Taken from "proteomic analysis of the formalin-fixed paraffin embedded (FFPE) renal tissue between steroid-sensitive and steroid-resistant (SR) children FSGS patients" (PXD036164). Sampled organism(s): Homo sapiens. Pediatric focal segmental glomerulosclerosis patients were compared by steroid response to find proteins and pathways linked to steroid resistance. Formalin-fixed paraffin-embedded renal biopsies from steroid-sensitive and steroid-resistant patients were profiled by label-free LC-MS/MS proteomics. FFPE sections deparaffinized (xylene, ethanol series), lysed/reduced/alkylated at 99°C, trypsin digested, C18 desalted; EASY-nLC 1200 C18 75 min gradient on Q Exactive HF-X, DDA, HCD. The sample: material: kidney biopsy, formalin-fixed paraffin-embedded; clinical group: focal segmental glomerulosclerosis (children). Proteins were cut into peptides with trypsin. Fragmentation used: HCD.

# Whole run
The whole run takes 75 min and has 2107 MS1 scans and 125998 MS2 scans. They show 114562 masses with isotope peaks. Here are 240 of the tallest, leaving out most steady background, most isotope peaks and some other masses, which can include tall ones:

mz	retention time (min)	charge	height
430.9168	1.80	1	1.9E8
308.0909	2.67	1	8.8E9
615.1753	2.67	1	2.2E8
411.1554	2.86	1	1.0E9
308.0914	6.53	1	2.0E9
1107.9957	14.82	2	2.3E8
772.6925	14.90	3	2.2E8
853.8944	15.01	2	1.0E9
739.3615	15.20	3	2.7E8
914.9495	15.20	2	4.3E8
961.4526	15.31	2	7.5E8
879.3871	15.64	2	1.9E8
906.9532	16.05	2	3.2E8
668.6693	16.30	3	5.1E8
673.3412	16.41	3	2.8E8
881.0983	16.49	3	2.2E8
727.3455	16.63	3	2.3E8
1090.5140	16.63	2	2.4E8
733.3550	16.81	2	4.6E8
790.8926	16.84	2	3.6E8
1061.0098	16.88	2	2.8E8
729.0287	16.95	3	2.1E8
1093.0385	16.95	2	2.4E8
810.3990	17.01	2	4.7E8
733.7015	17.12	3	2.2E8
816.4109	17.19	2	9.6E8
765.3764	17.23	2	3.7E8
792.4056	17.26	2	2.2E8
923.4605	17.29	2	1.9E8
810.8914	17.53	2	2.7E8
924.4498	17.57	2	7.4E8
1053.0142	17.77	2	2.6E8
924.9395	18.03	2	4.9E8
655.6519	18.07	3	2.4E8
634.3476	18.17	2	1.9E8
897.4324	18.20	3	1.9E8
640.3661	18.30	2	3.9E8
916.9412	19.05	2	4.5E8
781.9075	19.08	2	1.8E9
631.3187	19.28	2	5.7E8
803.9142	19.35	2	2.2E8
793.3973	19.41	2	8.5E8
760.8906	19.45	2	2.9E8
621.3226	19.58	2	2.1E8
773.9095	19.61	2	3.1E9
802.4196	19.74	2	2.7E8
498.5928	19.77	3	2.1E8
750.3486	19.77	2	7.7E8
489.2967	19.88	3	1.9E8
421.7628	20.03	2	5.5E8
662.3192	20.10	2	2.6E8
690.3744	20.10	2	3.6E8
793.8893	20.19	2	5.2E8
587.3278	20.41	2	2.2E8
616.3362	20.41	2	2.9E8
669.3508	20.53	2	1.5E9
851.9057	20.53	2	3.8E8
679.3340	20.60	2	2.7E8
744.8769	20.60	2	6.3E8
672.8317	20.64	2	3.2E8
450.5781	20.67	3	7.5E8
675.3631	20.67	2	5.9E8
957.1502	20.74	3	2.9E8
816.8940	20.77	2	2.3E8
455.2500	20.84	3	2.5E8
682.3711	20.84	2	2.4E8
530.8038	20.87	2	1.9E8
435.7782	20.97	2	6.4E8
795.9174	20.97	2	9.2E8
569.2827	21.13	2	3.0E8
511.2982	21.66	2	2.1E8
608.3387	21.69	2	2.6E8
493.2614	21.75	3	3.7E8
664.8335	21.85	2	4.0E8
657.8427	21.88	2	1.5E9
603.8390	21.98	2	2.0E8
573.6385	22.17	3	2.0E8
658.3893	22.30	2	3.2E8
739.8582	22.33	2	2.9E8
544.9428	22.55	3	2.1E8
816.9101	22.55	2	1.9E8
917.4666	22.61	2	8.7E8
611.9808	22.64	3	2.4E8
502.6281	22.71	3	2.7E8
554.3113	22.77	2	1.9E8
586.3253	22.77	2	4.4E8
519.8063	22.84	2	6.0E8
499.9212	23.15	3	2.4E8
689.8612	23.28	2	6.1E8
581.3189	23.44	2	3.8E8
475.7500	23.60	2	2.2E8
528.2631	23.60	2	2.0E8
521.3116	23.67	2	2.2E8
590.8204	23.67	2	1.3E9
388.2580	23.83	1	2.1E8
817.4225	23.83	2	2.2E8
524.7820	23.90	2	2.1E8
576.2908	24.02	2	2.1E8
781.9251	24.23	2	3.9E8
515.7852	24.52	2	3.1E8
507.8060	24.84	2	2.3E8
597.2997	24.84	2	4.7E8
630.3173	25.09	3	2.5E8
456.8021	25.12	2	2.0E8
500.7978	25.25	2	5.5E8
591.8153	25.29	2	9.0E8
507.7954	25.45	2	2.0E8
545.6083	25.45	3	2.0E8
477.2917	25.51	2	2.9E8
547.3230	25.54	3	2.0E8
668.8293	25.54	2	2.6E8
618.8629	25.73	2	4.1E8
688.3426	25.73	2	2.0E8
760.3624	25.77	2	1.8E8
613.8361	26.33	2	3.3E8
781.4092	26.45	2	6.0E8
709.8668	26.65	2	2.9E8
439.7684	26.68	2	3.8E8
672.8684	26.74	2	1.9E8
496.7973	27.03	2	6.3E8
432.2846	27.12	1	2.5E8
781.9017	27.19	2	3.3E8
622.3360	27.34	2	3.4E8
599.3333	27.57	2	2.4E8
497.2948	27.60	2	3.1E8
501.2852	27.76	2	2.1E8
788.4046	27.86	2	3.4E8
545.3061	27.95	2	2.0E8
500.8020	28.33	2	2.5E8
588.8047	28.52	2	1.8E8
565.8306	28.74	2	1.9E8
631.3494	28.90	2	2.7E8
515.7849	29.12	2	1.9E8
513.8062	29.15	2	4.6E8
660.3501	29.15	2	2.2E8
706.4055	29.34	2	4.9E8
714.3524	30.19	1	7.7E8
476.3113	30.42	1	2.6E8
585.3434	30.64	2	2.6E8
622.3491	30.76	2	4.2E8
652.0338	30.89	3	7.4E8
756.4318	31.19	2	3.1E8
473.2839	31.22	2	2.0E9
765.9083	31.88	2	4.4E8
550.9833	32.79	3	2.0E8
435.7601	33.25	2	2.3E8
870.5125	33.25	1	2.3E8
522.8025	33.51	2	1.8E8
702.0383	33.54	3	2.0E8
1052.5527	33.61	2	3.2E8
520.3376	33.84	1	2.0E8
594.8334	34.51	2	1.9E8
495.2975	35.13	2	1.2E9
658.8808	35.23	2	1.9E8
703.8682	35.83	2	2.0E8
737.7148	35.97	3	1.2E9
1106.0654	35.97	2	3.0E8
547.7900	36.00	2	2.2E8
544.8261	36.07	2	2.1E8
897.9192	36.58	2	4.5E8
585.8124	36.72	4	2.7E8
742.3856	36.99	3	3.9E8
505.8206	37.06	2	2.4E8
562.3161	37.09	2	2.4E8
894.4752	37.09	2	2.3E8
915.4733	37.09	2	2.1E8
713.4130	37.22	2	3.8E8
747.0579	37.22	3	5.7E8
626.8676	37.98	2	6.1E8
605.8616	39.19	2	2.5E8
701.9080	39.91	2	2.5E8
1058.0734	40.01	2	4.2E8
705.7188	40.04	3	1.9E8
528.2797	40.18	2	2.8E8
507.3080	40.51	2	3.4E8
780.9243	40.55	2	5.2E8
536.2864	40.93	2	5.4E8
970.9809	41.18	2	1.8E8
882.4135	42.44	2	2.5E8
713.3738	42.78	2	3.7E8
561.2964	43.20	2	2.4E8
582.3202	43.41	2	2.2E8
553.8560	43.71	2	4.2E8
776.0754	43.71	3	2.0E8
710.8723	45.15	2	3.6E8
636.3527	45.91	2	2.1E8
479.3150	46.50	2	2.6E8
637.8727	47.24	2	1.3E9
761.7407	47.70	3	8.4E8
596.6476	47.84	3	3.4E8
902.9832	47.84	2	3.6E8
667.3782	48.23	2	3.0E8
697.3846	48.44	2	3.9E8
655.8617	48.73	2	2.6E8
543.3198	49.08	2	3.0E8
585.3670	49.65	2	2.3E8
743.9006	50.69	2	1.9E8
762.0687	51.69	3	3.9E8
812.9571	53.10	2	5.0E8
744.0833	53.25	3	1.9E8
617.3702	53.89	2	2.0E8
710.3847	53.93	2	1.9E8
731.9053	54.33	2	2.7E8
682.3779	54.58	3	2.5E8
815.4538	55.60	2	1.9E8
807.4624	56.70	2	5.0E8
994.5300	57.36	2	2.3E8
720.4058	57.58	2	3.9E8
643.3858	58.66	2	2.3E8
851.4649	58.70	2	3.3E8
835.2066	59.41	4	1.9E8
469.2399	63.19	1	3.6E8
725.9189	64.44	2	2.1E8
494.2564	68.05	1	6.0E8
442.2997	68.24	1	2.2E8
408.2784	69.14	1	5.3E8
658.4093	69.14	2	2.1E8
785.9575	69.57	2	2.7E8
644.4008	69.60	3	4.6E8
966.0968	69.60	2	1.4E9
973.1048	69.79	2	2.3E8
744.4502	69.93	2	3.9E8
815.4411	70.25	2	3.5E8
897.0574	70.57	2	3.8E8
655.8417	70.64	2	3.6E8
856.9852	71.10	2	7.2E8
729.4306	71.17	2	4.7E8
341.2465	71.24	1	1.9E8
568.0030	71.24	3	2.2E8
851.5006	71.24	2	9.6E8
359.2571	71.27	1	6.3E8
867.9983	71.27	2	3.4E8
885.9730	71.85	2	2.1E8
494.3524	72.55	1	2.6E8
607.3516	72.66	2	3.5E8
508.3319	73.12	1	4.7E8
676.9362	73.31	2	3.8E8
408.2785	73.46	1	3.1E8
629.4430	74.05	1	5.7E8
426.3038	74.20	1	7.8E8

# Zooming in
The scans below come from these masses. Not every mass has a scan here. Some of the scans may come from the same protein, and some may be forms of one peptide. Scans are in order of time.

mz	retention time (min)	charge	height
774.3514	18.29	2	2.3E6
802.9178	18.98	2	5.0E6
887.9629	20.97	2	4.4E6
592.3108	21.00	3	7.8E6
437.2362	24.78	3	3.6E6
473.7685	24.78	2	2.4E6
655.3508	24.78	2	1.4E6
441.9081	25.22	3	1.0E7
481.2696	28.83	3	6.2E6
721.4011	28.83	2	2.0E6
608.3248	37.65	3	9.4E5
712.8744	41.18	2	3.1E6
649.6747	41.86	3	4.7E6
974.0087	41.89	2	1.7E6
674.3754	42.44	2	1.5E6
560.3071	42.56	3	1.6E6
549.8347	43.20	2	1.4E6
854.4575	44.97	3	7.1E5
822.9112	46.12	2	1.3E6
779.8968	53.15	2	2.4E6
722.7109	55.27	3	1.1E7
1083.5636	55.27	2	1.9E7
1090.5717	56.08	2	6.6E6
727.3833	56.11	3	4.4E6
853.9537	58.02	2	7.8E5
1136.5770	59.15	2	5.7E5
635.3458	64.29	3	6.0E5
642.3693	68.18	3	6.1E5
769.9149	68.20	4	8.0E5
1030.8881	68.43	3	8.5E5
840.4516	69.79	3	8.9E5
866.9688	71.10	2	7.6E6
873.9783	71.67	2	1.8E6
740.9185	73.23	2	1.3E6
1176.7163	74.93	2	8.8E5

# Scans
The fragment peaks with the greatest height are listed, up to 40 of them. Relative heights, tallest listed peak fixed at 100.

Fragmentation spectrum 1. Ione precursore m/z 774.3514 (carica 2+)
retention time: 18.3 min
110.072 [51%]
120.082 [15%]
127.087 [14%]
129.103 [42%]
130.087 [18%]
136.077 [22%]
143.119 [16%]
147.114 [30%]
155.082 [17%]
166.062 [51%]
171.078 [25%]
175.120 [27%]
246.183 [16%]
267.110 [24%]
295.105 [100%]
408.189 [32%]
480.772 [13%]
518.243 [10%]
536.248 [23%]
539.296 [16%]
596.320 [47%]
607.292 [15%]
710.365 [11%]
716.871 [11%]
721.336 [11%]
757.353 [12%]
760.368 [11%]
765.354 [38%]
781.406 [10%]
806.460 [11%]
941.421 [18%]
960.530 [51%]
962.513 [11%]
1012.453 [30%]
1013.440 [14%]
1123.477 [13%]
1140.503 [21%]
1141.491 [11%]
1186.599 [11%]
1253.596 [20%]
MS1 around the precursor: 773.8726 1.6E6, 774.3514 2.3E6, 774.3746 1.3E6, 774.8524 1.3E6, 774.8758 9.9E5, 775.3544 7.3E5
Likeliest peptide: [Formyl]-HELQANC[Carbamidomethyl]YEEVK
Estimated probability: 90%
Labelled peaks: 147.114 is y1+, 246.183 is y2+, 1012.453 is y8+, 1140.503 is y9+, 1253.596 is y10+, 166.062 is b1+, 295.105 is b2+, 408.189 is b3+, 536.248 is b4+, 607.292 is b5+, 721.336 is b6+, 129.103 is y1-H2O+, 130.087 is y1-NH3+, 1123.477 is y9-NH3+, 518.243 is b4-H2O+, 267.110 is a2+, 110.072 is H immonium, 136.077 is Y immonium

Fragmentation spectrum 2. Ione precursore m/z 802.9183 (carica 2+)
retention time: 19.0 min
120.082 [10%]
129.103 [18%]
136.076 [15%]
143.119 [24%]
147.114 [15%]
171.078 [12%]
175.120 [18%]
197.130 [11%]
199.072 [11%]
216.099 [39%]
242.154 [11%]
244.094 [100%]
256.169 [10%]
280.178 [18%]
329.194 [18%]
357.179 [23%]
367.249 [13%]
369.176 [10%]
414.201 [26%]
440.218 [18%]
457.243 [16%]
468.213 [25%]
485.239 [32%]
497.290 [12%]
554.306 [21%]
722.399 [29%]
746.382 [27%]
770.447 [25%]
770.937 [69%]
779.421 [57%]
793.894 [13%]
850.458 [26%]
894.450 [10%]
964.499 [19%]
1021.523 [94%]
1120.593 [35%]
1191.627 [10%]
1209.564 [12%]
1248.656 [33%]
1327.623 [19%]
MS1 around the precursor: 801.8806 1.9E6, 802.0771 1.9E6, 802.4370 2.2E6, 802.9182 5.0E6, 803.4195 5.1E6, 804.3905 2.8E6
Likeliest peptide: DQIQRM[Oxidation]NPPKFSK
Estimated probability: 90%
Labelled peaks: 147.114 is y1+, 964.499 is y8+, 1120.593 is y9+, 1248.656 is y10+, 244.094 is b2+, 357.179 is b3+, 485.239 is b4+, 129.103 is y1-H2O+, 468.213 is b4-NH3+, 216.099 is a2+, 457.243 is a4+, 120.082 is F immonium

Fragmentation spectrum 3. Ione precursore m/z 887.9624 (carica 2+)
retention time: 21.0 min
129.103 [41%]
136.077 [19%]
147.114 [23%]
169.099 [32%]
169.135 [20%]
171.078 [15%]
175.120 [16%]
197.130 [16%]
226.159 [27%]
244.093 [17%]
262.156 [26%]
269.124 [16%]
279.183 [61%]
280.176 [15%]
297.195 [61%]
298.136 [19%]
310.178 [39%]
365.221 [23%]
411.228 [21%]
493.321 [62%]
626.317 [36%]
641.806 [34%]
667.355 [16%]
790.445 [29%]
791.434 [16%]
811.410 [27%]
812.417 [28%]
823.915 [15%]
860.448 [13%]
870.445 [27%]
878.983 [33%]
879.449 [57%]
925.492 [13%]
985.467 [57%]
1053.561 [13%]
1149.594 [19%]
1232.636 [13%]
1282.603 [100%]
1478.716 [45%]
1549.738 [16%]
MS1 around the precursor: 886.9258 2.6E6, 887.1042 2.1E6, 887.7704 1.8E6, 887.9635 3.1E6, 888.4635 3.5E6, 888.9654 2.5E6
Likeliest peptide: KPAPVPAEPFDNTTYK
Estimated probability: 99%
Labelled peaks: 147.114 is y1+, 310.178 is y2+, 411.228 is y3+, 626.317 is y5+, 985.467 is y8+, 1282.603 is y11+, 641.806 is y11++, 1478.716 is y13+, 1549.738 is y14+, 823.915 is y15++, 226.159 is b2+, 297.195 is b3+, 493.321 is b5+, 790.445 is b8+, 1149.594 is b11+, 129.103 is y1-H2O+, 279.183 is b3-H2O+, 879.449 is precursor-NH3++, 169.099 is int. PA, 169.135 is int. PV-CO, 197.130 is int. PV, 365.221 is int. PAPV, 136.077 is Y immonium

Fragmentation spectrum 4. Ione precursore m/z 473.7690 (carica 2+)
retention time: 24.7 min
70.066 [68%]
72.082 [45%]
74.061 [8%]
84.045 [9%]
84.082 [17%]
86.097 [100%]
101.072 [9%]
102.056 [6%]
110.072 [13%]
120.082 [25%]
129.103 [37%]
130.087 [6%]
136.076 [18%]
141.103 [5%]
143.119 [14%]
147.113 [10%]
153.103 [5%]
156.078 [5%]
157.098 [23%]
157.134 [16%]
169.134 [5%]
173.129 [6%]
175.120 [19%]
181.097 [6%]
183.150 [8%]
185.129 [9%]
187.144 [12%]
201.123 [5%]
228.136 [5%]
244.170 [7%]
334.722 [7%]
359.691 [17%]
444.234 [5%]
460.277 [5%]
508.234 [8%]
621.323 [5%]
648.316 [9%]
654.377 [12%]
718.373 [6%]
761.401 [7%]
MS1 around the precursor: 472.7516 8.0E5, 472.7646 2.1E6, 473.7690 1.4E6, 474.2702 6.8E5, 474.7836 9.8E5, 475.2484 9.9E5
Likeliest peptide: none found

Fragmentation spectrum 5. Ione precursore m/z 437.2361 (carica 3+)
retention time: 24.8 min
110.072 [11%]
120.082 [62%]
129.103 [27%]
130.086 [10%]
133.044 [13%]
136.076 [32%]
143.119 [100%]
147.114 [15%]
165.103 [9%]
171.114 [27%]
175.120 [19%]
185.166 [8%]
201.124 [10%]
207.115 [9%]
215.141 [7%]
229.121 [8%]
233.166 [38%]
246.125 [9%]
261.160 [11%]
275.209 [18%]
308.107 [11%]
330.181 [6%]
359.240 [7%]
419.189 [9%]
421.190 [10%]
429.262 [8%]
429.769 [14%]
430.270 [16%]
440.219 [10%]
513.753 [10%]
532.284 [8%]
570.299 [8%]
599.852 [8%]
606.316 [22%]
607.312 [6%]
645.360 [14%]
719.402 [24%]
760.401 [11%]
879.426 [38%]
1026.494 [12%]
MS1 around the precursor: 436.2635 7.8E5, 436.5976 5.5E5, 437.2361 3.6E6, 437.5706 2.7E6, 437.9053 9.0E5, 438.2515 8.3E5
Likeliest peptide: AVLFC[Carbamidomethyl]LSEDKK
Estimated probability: 99%
Labelled peaks: 147.114 is y1+, 275.209 is y2+, 606.316 is y5+, 719.402 is y6+, 879.426 is y7+, 440.219 is y7++, 1026.494 is y8+, 513.753 is y8++, 570.299 is y9++, 171.114 is b2+, 129.103 is y1-H2O+, 130.086 is y1-NH3+, 143.119 is a2+, 201.124 is int. LS, 233.166 is int. LF-CO, 261.160 is int. LF, 308.107 is int. FC[Carbamidomethyl], 421.190 is int. LFC[Carbamidomethyl], 120.082 is F immonium, 133.044 is C(cam) immonium

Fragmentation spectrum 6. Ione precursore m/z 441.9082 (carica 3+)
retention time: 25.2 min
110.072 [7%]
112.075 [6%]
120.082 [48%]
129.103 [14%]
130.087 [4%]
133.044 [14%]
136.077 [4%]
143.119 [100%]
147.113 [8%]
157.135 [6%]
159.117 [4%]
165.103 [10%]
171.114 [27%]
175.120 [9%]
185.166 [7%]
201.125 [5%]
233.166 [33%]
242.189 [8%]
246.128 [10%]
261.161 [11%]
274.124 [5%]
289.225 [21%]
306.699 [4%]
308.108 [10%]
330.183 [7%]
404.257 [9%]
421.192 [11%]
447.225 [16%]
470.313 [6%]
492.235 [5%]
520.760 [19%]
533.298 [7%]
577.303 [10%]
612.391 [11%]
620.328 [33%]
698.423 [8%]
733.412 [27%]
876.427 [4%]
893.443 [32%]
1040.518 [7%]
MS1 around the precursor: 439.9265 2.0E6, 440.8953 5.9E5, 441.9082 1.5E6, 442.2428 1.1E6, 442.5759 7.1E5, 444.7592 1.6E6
Compared with scan 5, the neutral mass is about 14.02 Da heavier. Recurring here: scan 5's b2+ and y1+. Shifted by that mass, divided by the ion's charge: scan 5's y2+ to 289.225, y5+ to 620.328, y6+ to 733.412, y7+ to 893.443, y7++ to 447.225.
Likeliest peptide: AVLFC[Carbamidomethyl]LSEDK[Methyl]K
Estimated probability: 90%
Labelled peaks: 147.113 is y1+, 289.225 is y2+, 404.257 is y3+, 533.298 is y4+, 620.328 is y5+, 733.412 is y6+, 893.443 is y7+, 447.225 is y7++, 1040.518 is y8+, 520.760 is y8++, 577.303 is y9++, 171.114 is b2+, 129.103 is y1-H2O+, 130.087 is y1-NH3+, 143.119 is a2+, 201.125 is int. LS, 233.166 is int. LF-CO, 246.128 is int. C[Carbamidomethyl]L-CO, 261.161 is int. LF, 274.124 is int. C[Carbamidomethyl]L, 308.108 is int. FC[Carbamidomethyl], 421.192 is int. LFC[Carbamidomethyl], 120.082 is F immonium, 133.044 is C(cam) immonium

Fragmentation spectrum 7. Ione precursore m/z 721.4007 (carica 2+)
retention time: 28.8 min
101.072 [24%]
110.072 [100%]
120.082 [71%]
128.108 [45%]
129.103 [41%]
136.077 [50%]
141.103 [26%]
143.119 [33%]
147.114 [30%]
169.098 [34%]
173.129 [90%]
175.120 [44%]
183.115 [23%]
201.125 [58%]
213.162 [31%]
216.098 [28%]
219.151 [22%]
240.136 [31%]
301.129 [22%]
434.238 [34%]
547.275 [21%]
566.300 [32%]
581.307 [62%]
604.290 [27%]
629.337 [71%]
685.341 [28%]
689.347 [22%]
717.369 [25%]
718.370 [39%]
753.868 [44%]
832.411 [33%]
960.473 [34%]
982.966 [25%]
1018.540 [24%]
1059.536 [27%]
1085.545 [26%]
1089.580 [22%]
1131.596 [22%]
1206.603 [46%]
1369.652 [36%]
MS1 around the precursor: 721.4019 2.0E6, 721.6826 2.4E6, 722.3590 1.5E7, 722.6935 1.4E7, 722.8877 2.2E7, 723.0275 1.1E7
Likeliest peptide: ALPAASTILHYER
Estimated probability: 99%
Labelled peaks: 175.120 is y1+, 604.290 is y4+, 717.369 is y5+, 1018.540 is y8+, 1089.580 is y9+, 629.337 is y11++, 240.136 is int. PAA, 110.072 is H immonium, 136.077 is Y immonium
Probable second peptide in the scan: VTSEELHYFVQNHFTSAR (3+, m/z 722.36): 201.125 is b2+, 434.238 is y4+, 581.307 is y5+, 718.370 is y6+, 832.411 is y7+, 960.473 is y8+, 1059.536 is y9+, 1206.603 is y10+

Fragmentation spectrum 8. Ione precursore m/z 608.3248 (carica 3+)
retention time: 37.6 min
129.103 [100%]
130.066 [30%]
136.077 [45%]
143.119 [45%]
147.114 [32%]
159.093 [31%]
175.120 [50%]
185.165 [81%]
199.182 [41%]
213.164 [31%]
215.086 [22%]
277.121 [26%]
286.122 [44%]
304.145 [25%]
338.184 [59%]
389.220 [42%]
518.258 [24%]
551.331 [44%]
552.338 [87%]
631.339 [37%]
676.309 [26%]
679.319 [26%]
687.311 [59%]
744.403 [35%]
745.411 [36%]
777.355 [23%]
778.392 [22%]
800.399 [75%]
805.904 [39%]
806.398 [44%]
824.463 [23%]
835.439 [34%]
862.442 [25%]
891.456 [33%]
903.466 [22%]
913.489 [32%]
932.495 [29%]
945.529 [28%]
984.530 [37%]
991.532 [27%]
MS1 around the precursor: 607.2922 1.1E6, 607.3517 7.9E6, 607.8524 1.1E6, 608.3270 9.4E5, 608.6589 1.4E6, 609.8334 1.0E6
Likeliest peptide: VLMEK[Methyl]EFPGFLENQK
Estimated probability: 50%
Also possible: VLMEKE[Methyl]FPGFLENQK, 20%; VLME[Methyl]KEFPGFLENQK, 20%
Labelled peaks for the first candidate: 147.114 is y1+, 389.220 is y3+, 518.258 is y4+, 631.339 is y5+, 835.439 is y7+, 932.495 is y8+, 805.904 is y13++, 862.442 is y14++, 213.164 is b2+, 744.403 is b6+, 891.456 is b7+, 129.103 is y1-H2O+, 185.165 is a2+

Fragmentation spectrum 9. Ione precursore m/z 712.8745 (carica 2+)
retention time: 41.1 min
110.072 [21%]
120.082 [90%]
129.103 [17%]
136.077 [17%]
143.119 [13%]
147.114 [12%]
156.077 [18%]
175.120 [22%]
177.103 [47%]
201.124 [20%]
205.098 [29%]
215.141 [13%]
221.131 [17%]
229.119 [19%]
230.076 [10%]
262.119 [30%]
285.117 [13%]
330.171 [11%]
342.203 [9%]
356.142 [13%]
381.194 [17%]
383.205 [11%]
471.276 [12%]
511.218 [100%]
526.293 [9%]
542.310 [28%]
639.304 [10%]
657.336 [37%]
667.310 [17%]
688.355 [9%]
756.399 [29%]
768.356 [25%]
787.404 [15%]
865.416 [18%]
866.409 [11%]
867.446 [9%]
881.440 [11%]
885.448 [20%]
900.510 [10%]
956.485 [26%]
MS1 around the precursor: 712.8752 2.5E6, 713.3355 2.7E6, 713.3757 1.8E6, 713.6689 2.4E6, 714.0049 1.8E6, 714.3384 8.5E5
Likeliest peptide: LDITTLTGVPEEH
Estimated probability: 99%
Labelled peaks: 156.077 is y1+, 285.117 is y2+, 511.218 is y4+, 667.310 is y6+, 768.356 is y7+, 881.440 is y8+, 229.119 is b2+, 342.203 is b3+, 526.293 is b5-H2O+, 201.124 is a2+, 110.072 is H immonium

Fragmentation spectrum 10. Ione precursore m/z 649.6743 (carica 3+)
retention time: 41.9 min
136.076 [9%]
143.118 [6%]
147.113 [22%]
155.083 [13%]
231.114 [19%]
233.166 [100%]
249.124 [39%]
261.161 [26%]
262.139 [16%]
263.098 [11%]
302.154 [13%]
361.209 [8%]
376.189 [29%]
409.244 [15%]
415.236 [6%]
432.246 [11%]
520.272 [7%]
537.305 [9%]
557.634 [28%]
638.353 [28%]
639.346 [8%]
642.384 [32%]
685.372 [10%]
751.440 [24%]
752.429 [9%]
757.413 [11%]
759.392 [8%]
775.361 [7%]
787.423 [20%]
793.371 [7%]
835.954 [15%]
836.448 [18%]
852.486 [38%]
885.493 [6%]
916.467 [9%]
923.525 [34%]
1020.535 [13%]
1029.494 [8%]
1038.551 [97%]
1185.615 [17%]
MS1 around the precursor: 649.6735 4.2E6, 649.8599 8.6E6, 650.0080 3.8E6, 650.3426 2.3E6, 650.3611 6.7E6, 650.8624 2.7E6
Likeliest peptide: EFPGFLENQKDPLAVDK
Estimated probability: 99%
Labelled peaks: 147.113 is y1+, 262.139 is y2+, 361.209 is y3+, 432.246 is y4+, 642.384 is y6+, 757.413 is y7+, 685.372 is y12++, 787.423 is y14++, 835.954 is y15++, 557.634 is y15+++, 249.124 is a2+, 415.236 is int. PGFL
Probable second peptide in the scan: LFDATLTQYVK (2+, m/z 649.86): 261.161 is b2+, 376.189 is b3+, 409.244 is y3+, 537.305 is y4+, 638.353 is y5+, 751.440 is y6+, 852.486 is y7+, 923.525 is y8+, 1038.551 is y9+, 1185.615 is y10+

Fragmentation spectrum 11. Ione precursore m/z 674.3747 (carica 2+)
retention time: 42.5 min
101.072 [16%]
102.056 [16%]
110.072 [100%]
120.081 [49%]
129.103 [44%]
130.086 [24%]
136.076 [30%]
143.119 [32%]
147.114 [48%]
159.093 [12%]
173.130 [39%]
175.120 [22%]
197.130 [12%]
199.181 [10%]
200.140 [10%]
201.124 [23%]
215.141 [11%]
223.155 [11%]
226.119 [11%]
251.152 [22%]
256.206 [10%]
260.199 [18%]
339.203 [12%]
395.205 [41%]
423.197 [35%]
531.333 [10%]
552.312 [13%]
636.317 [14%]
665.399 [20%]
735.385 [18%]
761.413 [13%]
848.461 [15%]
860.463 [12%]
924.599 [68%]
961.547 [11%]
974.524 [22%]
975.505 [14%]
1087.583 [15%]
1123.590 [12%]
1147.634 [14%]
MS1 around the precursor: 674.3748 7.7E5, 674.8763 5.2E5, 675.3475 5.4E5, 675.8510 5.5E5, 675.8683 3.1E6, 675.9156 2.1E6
Likeliest peptide: TVGELLVTIC[Carbamidomethyl]SR
Estimated probability: 99%
Labelled peaks: 175.120 is y1+, 636.317 is y5+, 735.385 is y6+, 848.461 is y7+, 961.547 is y8+, 1147.634 is y10+, 201.124 is b2+, 173.130 is a2+, 102.056 is E immonium

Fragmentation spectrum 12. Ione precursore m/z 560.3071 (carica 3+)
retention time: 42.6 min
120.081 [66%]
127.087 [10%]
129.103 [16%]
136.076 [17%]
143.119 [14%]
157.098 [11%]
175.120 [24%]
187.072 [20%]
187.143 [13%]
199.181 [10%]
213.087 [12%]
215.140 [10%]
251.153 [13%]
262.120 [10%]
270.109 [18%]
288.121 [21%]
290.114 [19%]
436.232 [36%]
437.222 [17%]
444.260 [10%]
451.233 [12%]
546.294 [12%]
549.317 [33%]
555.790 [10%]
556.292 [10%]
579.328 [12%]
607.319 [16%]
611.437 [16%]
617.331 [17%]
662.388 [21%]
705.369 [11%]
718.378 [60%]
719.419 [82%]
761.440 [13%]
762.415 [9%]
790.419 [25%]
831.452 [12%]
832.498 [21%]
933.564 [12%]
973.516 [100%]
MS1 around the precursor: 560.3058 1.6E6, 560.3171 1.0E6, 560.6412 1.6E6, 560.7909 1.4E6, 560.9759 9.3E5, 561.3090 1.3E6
Likeliest peptide: VGLADLHPDVFATAPR
Estimated probability: 99%
Labelled peaks: 175.120 is y1+, 444.260 is y4+, 761.440 is y7+, 973.516 is y9+, 555.790 is y10++, 705.369 is y13++, 790.419 is y15++, 157.098 is b2+, 129.103 is a2+, 120.081 is F immonium, 556.292 is y10++ M+1

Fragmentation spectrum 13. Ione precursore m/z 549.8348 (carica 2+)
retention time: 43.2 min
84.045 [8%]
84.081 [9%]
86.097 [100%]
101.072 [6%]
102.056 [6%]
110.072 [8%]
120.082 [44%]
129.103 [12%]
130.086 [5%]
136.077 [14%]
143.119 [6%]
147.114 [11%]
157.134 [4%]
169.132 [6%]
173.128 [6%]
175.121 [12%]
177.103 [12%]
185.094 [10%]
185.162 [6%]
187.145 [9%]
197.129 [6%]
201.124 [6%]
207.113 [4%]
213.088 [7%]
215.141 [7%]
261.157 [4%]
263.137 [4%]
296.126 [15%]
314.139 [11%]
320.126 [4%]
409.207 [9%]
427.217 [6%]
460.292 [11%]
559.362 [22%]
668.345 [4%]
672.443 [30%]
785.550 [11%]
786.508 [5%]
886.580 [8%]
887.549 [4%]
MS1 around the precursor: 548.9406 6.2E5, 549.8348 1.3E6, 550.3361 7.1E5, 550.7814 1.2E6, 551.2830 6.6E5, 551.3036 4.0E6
Likeliest peptide: DPTLLVSVVR
Estimated probability: 99%
Labelled peaks: 175.121 is y1+, 460.292 is y4+, 559.362 is y5+, 672.443 is y6+, 886.580 is y8+, 213.088 is b2+, 314.139 is b3+, 427.217 is b4+, 296.126 is b3-H2O+, 409.207 is b4-H2O+, 185.094 is a2+, 187.145 is int. TL-CO, 197.129 is int. TL-H2O, 215.141 is int. TL, 86.097 is L/I immonium

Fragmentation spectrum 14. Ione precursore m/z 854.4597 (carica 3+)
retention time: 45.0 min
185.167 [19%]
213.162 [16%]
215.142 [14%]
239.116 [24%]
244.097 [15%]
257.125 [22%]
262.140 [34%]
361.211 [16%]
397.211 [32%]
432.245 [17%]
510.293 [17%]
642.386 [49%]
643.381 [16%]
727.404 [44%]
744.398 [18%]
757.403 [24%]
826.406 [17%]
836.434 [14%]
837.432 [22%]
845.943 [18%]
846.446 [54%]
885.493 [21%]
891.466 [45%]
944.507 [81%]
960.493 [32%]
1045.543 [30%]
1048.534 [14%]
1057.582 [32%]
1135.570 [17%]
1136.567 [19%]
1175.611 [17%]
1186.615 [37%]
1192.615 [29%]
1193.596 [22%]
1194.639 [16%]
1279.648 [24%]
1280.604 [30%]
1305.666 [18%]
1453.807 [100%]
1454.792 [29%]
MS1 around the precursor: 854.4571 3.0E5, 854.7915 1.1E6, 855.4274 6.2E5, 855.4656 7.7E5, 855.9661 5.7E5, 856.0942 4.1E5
Against scan 10, this peptide measures about 614.36 Da heavier. The peaks in common include that scan's y2+, y3+, y4+, y6+ and y7+.
Likeliest peptide: VLMEK[Methyl]EFPGFLENQKDPLAVDK
Estimated probability: 50%
Also possible: VLME[Methyl]KEFPGFLENQKDPLAVDK, 20%; VLMEKE[Methyl]FPGFLENQKDPLAVDK, 20%
Labelled peaks for the first candidate: 262.140 is y2+, 361.211 is y3+, 432.245 is y4+, 642.386 is y6+, 757.403 is y7+, 885.493 is y8+, 213.162 is b2+, 744.398 is b6+, 891.466 is b7+, 1045.543 is b9+, 1192.615 is b10+, 1305.666 is b11+, 960.493 is b16++, 185.167 is a2+, 397.211 is int. DPLA

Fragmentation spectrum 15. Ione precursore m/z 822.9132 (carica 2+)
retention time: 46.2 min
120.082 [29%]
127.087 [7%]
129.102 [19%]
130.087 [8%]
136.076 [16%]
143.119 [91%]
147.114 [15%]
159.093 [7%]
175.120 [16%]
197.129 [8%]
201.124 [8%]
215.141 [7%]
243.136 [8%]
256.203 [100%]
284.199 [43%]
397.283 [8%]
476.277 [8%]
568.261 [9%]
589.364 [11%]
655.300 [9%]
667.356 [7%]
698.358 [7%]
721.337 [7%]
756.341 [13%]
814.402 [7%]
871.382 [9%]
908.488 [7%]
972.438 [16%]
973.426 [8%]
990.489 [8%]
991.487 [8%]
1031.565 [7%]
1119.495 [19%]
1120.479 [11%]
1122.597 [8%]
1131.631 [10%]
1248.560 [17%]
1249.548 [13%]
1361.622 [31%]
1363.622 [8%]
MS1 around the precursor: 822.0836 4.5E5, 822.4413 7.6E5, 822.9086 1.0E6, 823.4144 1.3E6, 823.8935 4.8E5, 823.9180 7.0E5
Likeliest peptide: [Carbamidomethyl]-LLLEFTDTSYEEK
Estimated probability: 60%
Labelled peaks: 147.114 is y1+, 568.261 is y4+, 655.300 is y5+, 756.341 is y6+, 871.382 is y7+, 972.438 is y8+, 1119.495 is y9+, 1361.622 is y11+, 284.199 is b2+, 397.283 is b3+, 129.102 is y1-H2O+, 130.087 is y1-NH3+, 143.119 is a1+, 256.203 is a2+, 814.402 is precursor-NH3++, 215.141 is int. LE-CO, 243.136 is int. LE, 120.082 is F immonium, 136.076 is Y immonium

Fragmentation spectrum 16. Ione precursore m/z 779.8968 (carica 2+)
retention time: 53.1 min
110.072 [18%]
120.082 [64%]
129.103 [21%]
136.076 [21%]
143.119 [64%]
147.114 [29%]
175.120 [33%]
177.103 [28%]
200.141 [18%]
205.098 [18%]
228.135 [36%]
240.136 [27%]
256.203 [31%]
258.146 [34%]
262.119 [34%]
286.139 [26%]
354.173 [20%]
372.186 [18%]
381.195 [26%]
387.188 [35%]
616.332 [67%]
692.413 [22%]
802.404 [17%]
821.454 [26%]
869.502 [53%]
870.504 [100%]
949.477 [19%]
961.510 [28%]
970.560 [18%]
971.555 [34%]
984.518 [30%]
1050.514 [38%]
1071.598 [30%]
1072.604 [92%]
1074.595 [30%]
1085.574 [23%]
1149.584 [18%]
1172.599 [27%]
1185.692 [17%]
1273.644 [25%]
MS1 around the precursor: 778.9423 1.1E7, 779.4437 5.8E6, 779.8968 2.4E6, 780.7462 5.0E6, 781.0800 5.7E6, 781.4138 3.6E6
Likeliest peptide: [Formyl]-SGITSTYEYLQLR
Estimated probability: 75%
Labelled peaks: 175.120 is y1+, 692.413 is y5+, 821.454 is y6+, 984.518 is y7+, 1085.574 is y8+, 1172.599 is y9+, 1273.644 is y10+, 286.139 is b3+, 387.188 is b4+, 258.146 is a3+, 136.076 is Y immonium

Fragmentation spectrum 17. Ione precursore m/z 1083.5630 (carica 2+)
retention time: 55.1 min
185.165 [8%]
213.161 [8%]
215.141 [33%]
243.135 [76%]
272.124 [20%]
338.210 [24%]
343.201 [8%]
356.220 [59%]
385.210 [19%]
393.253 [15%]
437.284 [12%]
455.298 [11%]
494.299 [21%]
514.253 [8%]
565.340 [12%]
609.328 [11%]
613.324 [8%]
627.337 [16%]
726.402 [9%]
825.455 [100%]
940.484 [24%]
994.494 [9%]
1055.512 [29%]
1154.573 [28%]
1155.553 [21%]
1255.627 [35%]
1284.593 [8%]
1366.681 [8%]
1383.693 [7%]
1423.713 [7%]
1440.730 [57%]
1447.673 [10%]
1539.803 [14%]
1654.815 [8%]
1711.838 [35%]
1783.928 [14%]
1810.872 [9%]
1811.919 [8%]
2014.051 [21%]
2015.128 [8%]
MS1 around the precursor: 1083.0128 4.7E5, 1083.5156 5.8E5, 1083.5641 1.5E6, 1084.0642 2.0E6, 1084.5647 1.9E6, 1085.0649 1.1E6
Likeliest peptide: EILVGDVGQTVDDPYATFVK
Estimated probability: 99%
Labelled peaks: 393.253 is y3+, 494.299 is y4+, 565.340 is y5+, 825.455 is y7+, 940.484 is y8+, 1055.512 is y9+, 1154.573 is y10+, 1255.627 is y11+, 1383.693 is y12+, 1654.815 is y15+, 1711.838 is y16+, 1810.872 is y17+, 243.135 is b2+, 356.220 is b3+, 627.337 is b6+, 726.402 is b7+, 338.210 is b3-H2O+, 437.284 is b4-H2O+, 609.328 is b6-H2O+, 215.141 is a2+, 185.165 is int. LV-CO, 213.161 is int. LV, 272.124 is int. VGD, 385.210 is int. LVGD

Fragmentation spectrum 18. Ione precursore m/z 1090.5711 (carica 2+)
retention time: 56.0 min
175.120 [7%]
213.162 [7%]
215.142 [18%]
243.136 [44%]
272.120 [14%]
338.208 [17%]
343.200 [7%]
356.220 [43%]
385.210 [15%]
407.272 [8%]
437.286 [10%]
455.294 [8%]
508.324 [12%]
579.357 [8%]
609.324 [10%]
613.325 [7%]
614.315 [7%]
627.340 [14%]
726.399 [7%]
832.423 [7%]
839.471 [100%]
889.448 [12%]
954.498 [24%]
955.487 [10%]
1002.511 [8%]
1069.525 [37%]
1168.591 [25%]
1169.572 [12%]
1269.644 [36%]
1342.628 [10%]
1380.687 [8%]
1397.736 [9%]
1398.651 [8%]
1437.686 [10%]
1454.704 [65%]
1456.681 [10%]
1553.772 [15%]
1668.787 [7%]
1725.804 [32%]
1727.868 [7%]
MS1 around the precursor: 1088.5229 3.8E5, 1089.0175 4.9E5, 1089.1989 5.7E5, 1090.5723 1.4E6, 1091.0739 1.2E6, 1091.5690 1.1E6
Likeliest peptide: unassigned

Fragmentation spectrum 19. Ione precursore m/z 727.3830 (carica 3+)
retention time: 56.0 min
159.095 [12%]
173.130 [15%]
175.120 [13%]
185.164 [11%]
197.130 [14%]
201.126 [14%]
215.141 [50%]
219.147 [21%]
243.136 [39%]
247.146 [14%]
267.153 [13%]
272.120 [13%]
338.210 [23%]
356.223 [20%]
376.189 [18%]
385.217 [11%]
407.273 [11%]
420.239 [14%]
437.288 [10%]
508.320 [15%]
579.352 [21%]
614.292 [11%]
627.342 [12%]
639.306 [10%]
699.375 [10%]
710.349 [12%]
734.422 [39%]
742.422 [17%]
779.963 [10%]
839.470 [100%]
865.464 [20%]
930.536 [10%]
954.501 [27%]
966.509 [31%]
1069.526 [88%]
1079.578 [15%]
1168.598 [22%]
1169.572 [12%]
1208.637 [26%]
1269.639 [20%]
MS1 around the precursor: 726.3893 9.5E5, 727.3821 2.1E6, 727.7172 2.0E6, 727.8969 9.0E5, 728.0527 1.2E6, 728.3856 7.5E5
Likeliest peptide: unidentified

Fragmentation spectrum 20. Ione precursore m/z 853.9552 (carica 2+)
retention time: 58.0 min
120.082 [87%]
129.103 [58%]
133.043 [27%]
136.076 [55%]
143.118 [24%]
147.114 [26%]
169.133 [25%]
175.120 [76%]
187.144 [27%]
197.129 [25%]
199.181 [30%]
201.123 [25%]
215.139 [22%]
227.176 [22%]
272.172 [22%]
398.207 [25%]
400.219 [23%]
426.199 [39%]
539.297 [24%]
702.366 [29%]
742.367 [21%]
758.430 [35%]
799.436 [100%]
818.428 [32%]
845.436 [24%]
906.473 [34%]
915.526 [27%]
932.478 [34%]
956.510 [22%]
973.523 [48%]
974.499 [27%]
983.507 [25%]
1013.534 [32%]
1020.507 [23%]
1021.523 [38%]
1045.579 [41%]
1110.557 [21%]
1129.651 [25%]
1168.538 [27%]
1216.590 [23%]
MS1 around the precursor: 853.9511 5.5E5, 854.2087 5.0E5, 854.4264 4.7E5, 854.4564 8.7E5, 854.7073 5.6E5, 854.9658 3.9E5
Likeliest peptide: unknown

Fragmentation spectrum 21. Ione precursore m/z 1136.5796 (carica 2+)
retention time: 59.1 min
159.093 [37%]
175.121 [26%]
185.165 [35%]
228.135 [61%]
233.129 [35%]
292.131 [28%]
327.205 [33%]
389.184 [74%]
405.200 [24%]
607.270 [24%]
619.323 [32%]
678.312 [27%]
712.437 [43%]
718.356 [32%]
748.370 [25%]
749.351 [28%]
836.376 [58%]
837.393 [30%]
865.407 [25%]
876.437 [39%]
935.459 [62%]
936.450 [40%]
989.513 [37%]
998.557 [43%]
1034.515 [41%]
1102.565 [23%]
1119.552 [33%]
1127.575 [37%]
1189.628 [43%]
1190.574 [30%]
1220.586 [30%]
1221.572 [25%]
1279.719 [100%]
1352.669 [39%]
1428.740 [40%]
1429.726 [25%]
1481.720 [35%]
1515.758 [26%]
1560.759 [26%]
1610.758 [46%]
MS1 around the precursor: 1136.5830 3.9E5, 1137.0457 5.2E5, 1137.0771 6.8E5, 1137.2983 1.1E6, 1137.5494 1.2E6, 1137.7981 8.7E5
Likeliest peptide: IGITNYEEYSLIQETIEEK
Estimated probability: 99%
Labelled peaks: 405.200 is y3+, 619.323 is y5+, 748.370 is y6+, 876.437 is y7+, 989.513 is y8+, 1189.628 is y10+, 1352.669 is y11+, 1481.720 is y12+, 1610.758 is y13+, 935.459 is y15-H2O++, 1127.575 is precursor-H2O++

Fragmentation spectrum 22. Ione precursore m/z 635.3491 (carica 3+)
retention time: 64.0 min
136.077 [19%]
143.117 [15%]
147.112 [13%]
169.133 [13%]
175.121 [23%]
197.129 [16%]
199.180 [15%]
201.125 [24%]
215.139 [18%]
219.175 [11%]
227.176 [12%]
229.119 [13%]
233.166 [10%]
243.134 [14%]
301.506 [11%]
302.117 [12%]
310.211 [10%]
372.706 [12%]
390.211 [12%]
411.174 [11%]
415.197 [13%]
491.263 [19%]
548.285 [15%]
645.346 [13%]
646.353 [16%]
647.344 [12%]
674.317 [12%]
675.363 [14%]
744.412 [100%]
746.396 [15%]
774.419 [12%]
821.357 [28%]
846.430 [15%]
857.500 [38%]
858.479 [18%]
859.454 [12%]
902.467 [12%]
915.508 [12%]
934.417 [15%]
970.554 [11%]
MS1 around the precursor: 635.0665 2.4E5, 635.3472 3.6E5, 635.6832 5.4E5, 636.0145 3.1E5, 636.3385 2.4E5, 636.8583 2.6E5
Likeliest peptide: ITM[Oxidation]SAPGM[Oxidation]ILLPVIMER
Estimated probability: 98%
Labelled peaks: 175.121 is y1+, 548.285 is y4+, 647.344 is y5+, 744.412 is y6+, 372.706 is y6++, 857.500 is y7+, 215.139 is b2+, 674.317 is b7+, 821.357 is b8+, 197.129 is b2-H2O+, 302.117 is int. PGM[Oxidation], 310.211 is int. LPV

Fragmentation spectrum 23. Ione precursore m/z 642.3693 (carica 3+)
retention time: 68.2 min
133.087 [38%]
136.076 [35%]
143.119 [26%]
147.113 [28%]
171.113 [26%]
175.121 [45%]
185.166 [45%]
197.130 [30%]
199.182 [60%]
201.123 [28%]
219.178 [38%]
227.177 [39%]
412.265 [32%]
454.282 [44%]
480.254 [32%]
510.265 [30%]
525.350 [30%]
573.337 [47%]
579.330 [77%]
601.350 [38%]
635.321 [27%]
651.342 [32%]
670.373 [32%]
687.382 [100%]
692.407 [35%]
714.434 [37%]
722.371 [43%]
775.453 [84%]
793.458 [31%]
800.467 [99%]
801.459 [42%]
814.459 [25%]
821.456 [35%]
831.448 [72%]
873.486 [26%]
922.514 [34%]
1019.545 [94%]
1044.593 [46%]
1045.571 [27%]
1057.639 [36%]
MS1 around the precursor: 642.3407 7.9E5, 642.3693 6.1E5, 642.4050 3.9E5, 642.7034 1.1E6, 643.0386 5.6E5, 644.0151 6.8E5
Likeliest peptide: HQTLVLTLPTVAFLEDK
Estimated probability: 99%
Labelled peaks: 147.113 is y1+, 651.342 is y5+, 722.371 is y6+, 821.456 is y7+, 1019.545 is y9+, 510.265 is y9++, 480.254 is b4+, 579.330 is b5+, 692.407 is b6+, 793.458 is b7+, 775.453 is b7-H2O+

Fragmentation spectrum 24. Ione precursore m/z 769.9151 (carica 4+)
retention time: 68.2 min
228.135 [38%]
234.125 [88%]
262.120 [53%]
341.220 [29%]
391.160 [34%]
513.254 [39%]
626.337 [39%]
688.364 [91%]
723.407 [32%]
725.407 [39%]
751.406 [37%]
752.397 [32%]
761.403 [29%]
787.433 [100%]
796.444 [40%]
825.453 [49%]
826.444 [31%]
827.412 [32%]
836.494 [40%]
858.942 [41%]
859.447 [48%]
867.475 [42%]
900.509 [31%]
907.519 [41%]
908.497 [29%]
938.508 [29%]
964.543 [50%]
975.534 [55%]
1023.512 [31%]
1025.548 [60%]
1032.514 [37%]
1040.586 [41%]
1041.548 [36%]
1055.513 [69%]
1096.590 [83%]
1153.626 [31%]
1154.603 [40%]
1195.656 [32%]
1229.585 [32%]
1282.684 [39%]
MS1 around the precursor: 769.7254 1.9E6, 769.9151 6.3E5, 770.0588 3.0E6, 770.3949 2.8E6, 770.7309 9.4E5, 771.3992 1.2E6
Likeliest peptide: no reliable match

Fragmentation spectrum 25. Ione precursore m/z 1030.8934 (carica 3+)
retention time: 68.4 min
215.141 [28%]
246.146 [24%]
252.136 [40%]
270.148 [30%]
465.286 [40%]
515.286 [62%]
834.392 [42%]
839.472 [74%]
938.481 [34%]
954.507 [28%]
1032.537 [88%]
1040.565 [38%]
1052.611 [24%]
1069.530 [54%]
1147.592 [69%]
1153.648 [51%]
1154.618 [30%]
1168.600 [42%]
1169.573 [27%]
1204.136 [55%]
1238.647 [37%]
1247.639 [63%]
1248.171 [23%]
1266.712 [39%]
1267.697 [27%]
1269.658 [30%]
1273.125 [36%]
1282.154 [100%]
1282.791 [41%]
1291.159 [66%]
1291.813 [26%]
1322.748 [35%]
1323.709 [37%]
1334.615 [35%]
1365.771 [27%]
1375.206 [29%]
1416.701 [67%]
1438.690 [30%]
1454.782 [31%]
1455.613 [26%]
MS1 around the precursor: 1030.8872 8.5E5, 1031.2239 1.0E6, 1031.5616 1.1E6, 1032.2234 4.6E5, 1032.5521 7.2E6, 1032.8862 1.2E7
Likeliest peptide: unidentified

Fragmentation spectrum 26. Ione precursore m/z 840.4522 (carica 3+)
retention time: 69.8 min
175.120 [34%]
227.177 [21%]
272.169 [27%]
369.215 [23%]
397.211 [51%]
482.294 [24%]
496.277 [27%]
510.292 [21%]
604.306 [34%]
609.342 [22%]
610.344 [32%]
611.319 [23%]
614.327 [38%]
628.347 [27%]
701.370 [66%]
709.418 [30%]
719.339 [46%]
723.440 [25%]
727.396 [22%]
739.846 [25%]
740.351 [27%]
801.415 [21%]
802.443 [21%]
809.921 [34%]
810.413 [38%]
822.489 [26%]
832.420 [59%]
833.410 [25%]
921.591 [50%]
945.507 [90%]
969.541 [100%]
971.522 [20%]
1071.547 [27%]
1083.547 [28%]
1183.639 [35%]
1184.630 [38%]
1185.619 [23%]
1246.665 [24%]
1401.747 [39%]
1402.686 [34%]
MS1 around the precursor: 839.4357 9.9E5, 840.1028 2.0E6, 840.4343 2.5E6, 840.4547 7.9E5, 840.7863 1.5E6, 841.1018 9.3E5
Likeliest peptide: GYNQILIVPM[Oxidation]GATSILIDEAAASR
Estimated probability: 90%
Labelled peaks: 175.120 is y1+, 604.306 is y6+, 719.339 is y7+, 832.420 is y8+, 945.507 is y9+, 1246.665 is y12+, 809.921 is y16++, 802.443 is b7+, 801.415 is y16-NH3++, 1184.630 is b11-H2O+, 1185.619 is b11-NH3+

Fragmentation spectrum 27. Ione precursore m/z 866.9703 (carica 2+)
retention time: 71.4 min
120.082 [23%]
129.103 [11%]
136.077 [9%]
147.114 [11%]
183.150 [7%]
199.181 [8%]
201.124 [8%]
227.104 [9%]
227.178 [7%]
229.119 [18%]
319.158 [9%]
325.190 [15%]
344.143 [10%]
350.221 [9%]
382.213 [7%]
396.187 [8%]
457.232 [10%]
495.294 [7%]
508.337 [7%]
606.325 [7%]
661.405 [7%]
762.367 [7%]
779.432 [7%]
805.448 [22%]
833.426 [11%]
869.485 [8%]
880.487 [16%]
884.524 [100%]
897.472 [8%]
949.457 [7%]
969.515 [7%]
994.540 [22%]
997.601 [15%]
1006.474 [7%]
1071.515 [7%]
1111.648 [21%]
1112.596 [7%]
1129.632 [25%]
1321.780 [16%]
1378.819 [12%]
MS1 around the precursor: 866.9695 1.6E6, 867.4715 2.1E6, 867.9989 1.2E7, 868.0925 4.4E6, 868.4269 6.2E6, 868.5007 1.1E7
Likeliest peptide: LDLDFPNLPYLLDGK
Estimated probability: 90%
Labelled peaks: 147.114 is y1+, 319.158 is y3+, 805.448 is y7+, 1129.632 is y10+, 229.119 is b2+, 457.232 is b4+, 129.103 is y1-H2O+, 1112.596 is y10-NH3+, 201.124 is a2+, 325.190 is int. PNL, 120.082 is F immonium, 136.077 is Y immonium

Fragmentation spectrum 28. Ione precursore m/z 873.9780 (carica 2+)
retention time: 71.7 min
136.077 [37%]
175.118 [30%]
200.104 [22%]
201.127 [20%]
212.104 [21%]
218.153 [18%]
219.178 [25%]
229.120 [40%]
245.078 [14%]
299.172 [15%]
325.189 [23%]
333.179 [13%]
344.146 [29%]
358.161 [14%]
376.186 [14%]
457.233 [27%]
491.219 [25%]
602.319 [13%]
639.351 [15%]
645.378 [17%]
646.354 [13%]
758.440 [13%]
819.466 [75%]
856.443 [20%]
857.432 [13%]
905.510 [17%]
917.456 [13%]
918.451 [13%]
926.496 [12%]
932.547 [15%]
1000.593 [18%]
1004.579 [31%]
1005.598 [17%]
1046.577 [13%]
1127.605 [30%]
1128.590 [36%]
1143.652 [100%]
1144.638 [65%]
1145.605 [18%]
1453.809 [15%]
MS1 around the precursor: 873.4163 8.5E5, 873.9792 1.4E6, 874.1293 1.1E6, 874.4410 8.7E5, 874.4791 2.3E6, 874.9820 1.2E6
Likeliest peptide: unidentified

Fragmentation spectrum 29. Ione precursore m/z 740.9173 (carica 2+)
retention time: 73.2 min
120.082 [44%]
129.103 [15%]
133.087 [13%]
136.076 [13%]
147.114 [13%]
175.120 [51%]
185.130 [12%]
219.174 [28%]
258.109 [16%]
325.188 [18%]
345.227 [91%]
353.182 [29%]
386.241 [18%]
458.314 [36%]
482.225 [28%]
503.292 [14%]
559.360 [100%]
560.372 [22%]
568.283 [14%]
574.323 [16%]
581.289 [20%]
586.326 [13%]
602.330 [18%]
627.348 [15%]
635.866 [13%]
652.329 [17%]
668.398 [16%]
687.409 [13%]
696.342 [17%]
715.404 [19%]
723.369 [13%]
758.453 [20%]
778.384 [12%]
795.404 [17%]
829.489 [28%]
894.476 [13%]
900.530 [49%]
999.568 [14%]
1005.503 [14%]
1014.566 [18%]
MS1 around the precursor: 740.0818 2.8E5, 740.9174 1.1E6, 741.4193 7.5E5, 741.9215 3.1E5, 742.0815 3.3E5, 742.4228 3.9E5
Likeliest peptide: [Gln->pyro-Glu]-QLGAEVAAALASLQR
Estimated probability: 99%
Labelled peaks: 175.120 is y1+, 503.292 is y4+, 574.323 is y5+, 687.409 is y6+, 758.453 is y7+, 829.489 is y8+, 900.530 is y9+, 353.182 is b4+, 482.225 is b5+, 581.289 is b6+, 652.329 is b7+, 723.369 is b8+, 325.188 is a4+, 258.109 is int. GAE

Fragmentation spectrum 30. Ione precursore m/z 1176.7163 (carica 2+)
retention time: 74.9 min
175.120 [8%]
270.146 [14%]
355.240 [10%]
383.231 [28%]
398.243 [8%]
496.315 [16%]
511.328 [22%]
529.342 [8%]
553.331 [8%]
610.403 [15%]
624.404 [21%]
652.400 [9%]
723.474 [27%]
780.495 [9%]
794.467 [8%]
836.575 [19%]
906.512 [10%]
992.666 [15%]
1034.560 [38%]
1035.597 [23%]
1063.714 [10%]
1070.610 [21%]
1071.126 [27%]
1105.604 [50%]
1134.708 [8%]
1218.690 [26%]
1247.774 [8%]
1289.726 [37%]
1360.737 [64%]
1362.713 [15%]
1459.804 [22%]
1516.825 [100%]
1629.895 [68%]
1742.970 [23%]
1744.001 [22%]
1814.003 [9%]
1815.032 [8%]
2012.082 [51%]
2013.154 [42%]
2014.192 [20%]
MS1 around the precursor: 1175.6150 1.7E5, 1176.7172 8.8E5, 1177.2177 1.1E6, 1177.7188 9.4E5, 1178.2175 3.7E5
Likeliest peptide: LVKPTAIIGVAAIAGAFTEQILR
Estimated probability: 99%
Labelled peaks: 175.120 is y1+, 529.342 is y4+, 906.512 is y7+, 1034.560 is y9+, 1105.604 is y10+, 1218.690 is y11+, 1289.726 is y12+, 1360.737 is y13+, 1459.804 is y14+, 1516.825 is y15+, 1070.610 is y21++, 610.403 is b6+, 723.474 is b7+, 836.575 is b8+, 992.666 is b10+, 1134.708 is b12+, 624.404 is b13++, 270.146 is int. PTA, 553.331 is int. PTAIIG

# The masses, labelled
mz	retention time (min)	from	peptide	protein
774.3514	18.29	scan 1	[Formyl]-HELQANC[Carbamidomethyl]YEEVK	CFL1
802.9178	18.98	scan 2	DQIQRM[Oxidation]NPPKFSK	MYH14
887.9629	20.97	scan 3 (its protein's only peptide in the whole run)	KPAPVPAEPFDNTTYK	NDUFV3 (rests on one peptide)
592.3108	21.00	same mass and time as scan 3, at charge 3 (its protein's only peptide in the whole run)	KPAPVPAEPFDNTTYK	NDUFV3 (rests on one peptide)
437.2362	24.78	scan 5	AVLFC[Carbamidomethyl]LSEDKK	CFL1
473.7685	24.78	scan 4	unlabelled	-
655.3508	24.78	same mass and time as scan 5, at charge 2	AVLFC[Carbamidomethyl]LSEDKK	CFL1
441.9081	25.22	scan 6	AVLFC[Carbamidomethyl]LSEDK[Methyl]K	CFL1
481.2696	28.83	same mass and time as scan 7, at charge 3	ALPAASTILHYER	PAPLN
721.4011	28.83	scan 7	ALPAASTILHYER	PAPLN
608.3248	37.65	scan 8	VLMEK[Methyl]EFPGFLENQK (site uncertain)	S100A10
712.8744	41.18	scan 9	LDITTLTGVPEEH	NDUFS4
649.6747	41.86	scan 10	EFPGFLENQKDPLAVDK	S100A10
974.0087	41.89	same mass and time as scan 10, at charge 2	EFPGFLENQKDPLAVDK	S100A10
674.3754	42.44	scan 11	TVGELLVTIC[Carbamidomethyl]SR	TLN2
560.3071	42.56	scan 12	VGLADLHPDVFATAPR	MRPL4
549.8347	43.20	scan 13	DPTLLVSVVR	EXOC3
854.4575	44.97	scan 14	VLMEK[Methyl]EFPGFLENQKDPLAVDK (site uncertain)	S100A10
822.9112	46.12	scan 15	[Carbamidomethyl]-LLLEFTDTSYEEK (uncertain)	GSTM3, if the peptide is right
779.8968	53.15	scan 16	[Formyl]-SGITSTYEYLQLR (uncertain)	SLC5A12, if the peptide is right
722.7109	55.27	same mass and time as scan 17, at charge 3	EILVGDVGQTVDDPYATFVK	CFL1
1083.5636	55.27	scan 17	EILVGDVGQTVDDPYATFVK	CFL1
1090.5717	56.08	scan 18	unlabelled	-
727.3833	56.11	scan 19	unlabelled	-
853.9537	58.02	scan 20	unlabelled	-
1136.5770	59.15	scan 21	IGITNYEEYSLIQETIEEK	TLN2
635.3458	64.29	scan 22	ITM[Oxidation]SAPGM[Oxidation]ILLPVIMER	SFXN2
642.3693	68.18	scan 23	HQTLVLTLPTVAFLEDK	MRPL4
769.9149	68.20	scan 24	unlabelled	-
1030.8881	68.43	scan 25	unlabelled	-
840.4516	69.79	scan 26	GYNQILIVPM[Oxidation]GATSILIDEAAASR	PAPLN
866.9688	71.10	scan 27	LDLDFPNLPYLLDGK	GSTM3
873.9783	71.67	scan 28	unlabelled	-
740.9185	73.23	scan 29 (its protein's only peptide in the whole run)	[Gln->pyro-Glu]-QLGAEVAAALASLQR	TRIM68 (rests on one peptide)
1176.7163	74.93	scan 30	LVKPTAIIGVAAIAGAFTEQILR	ME3

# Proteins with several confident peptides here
- Scans 1, 5, 6 and 17: 3 peptides of Cofilin-1 (CFL1, P23528). These scans cover residues 35-45, 54-73 and 133-144 of its 166 residues.
- Scans 7 and 26: 2 peptides of Papilin (PAPLN, O95428). These scans cover residues 197-220 and 245-257 of its 1278 residues.
- Scans 8, 10 and 14: 3 peptides of Protein S100-A10 (S100A10, P60903). These scans cover residues 33-54 of its 97 residues.
- Scans 11 and 21: 2 peptides of Talin-2 (TLN2, Q9Y4G6). These scans cover residues 109-139 of its 2542 residues.
- Scans 12 and 23: 2 peptides of Large ribosomal subunit protein uL4m (MRPL4, Q9BYD3). These scans cover residues 77-92 and 256-272 of its 311 residues.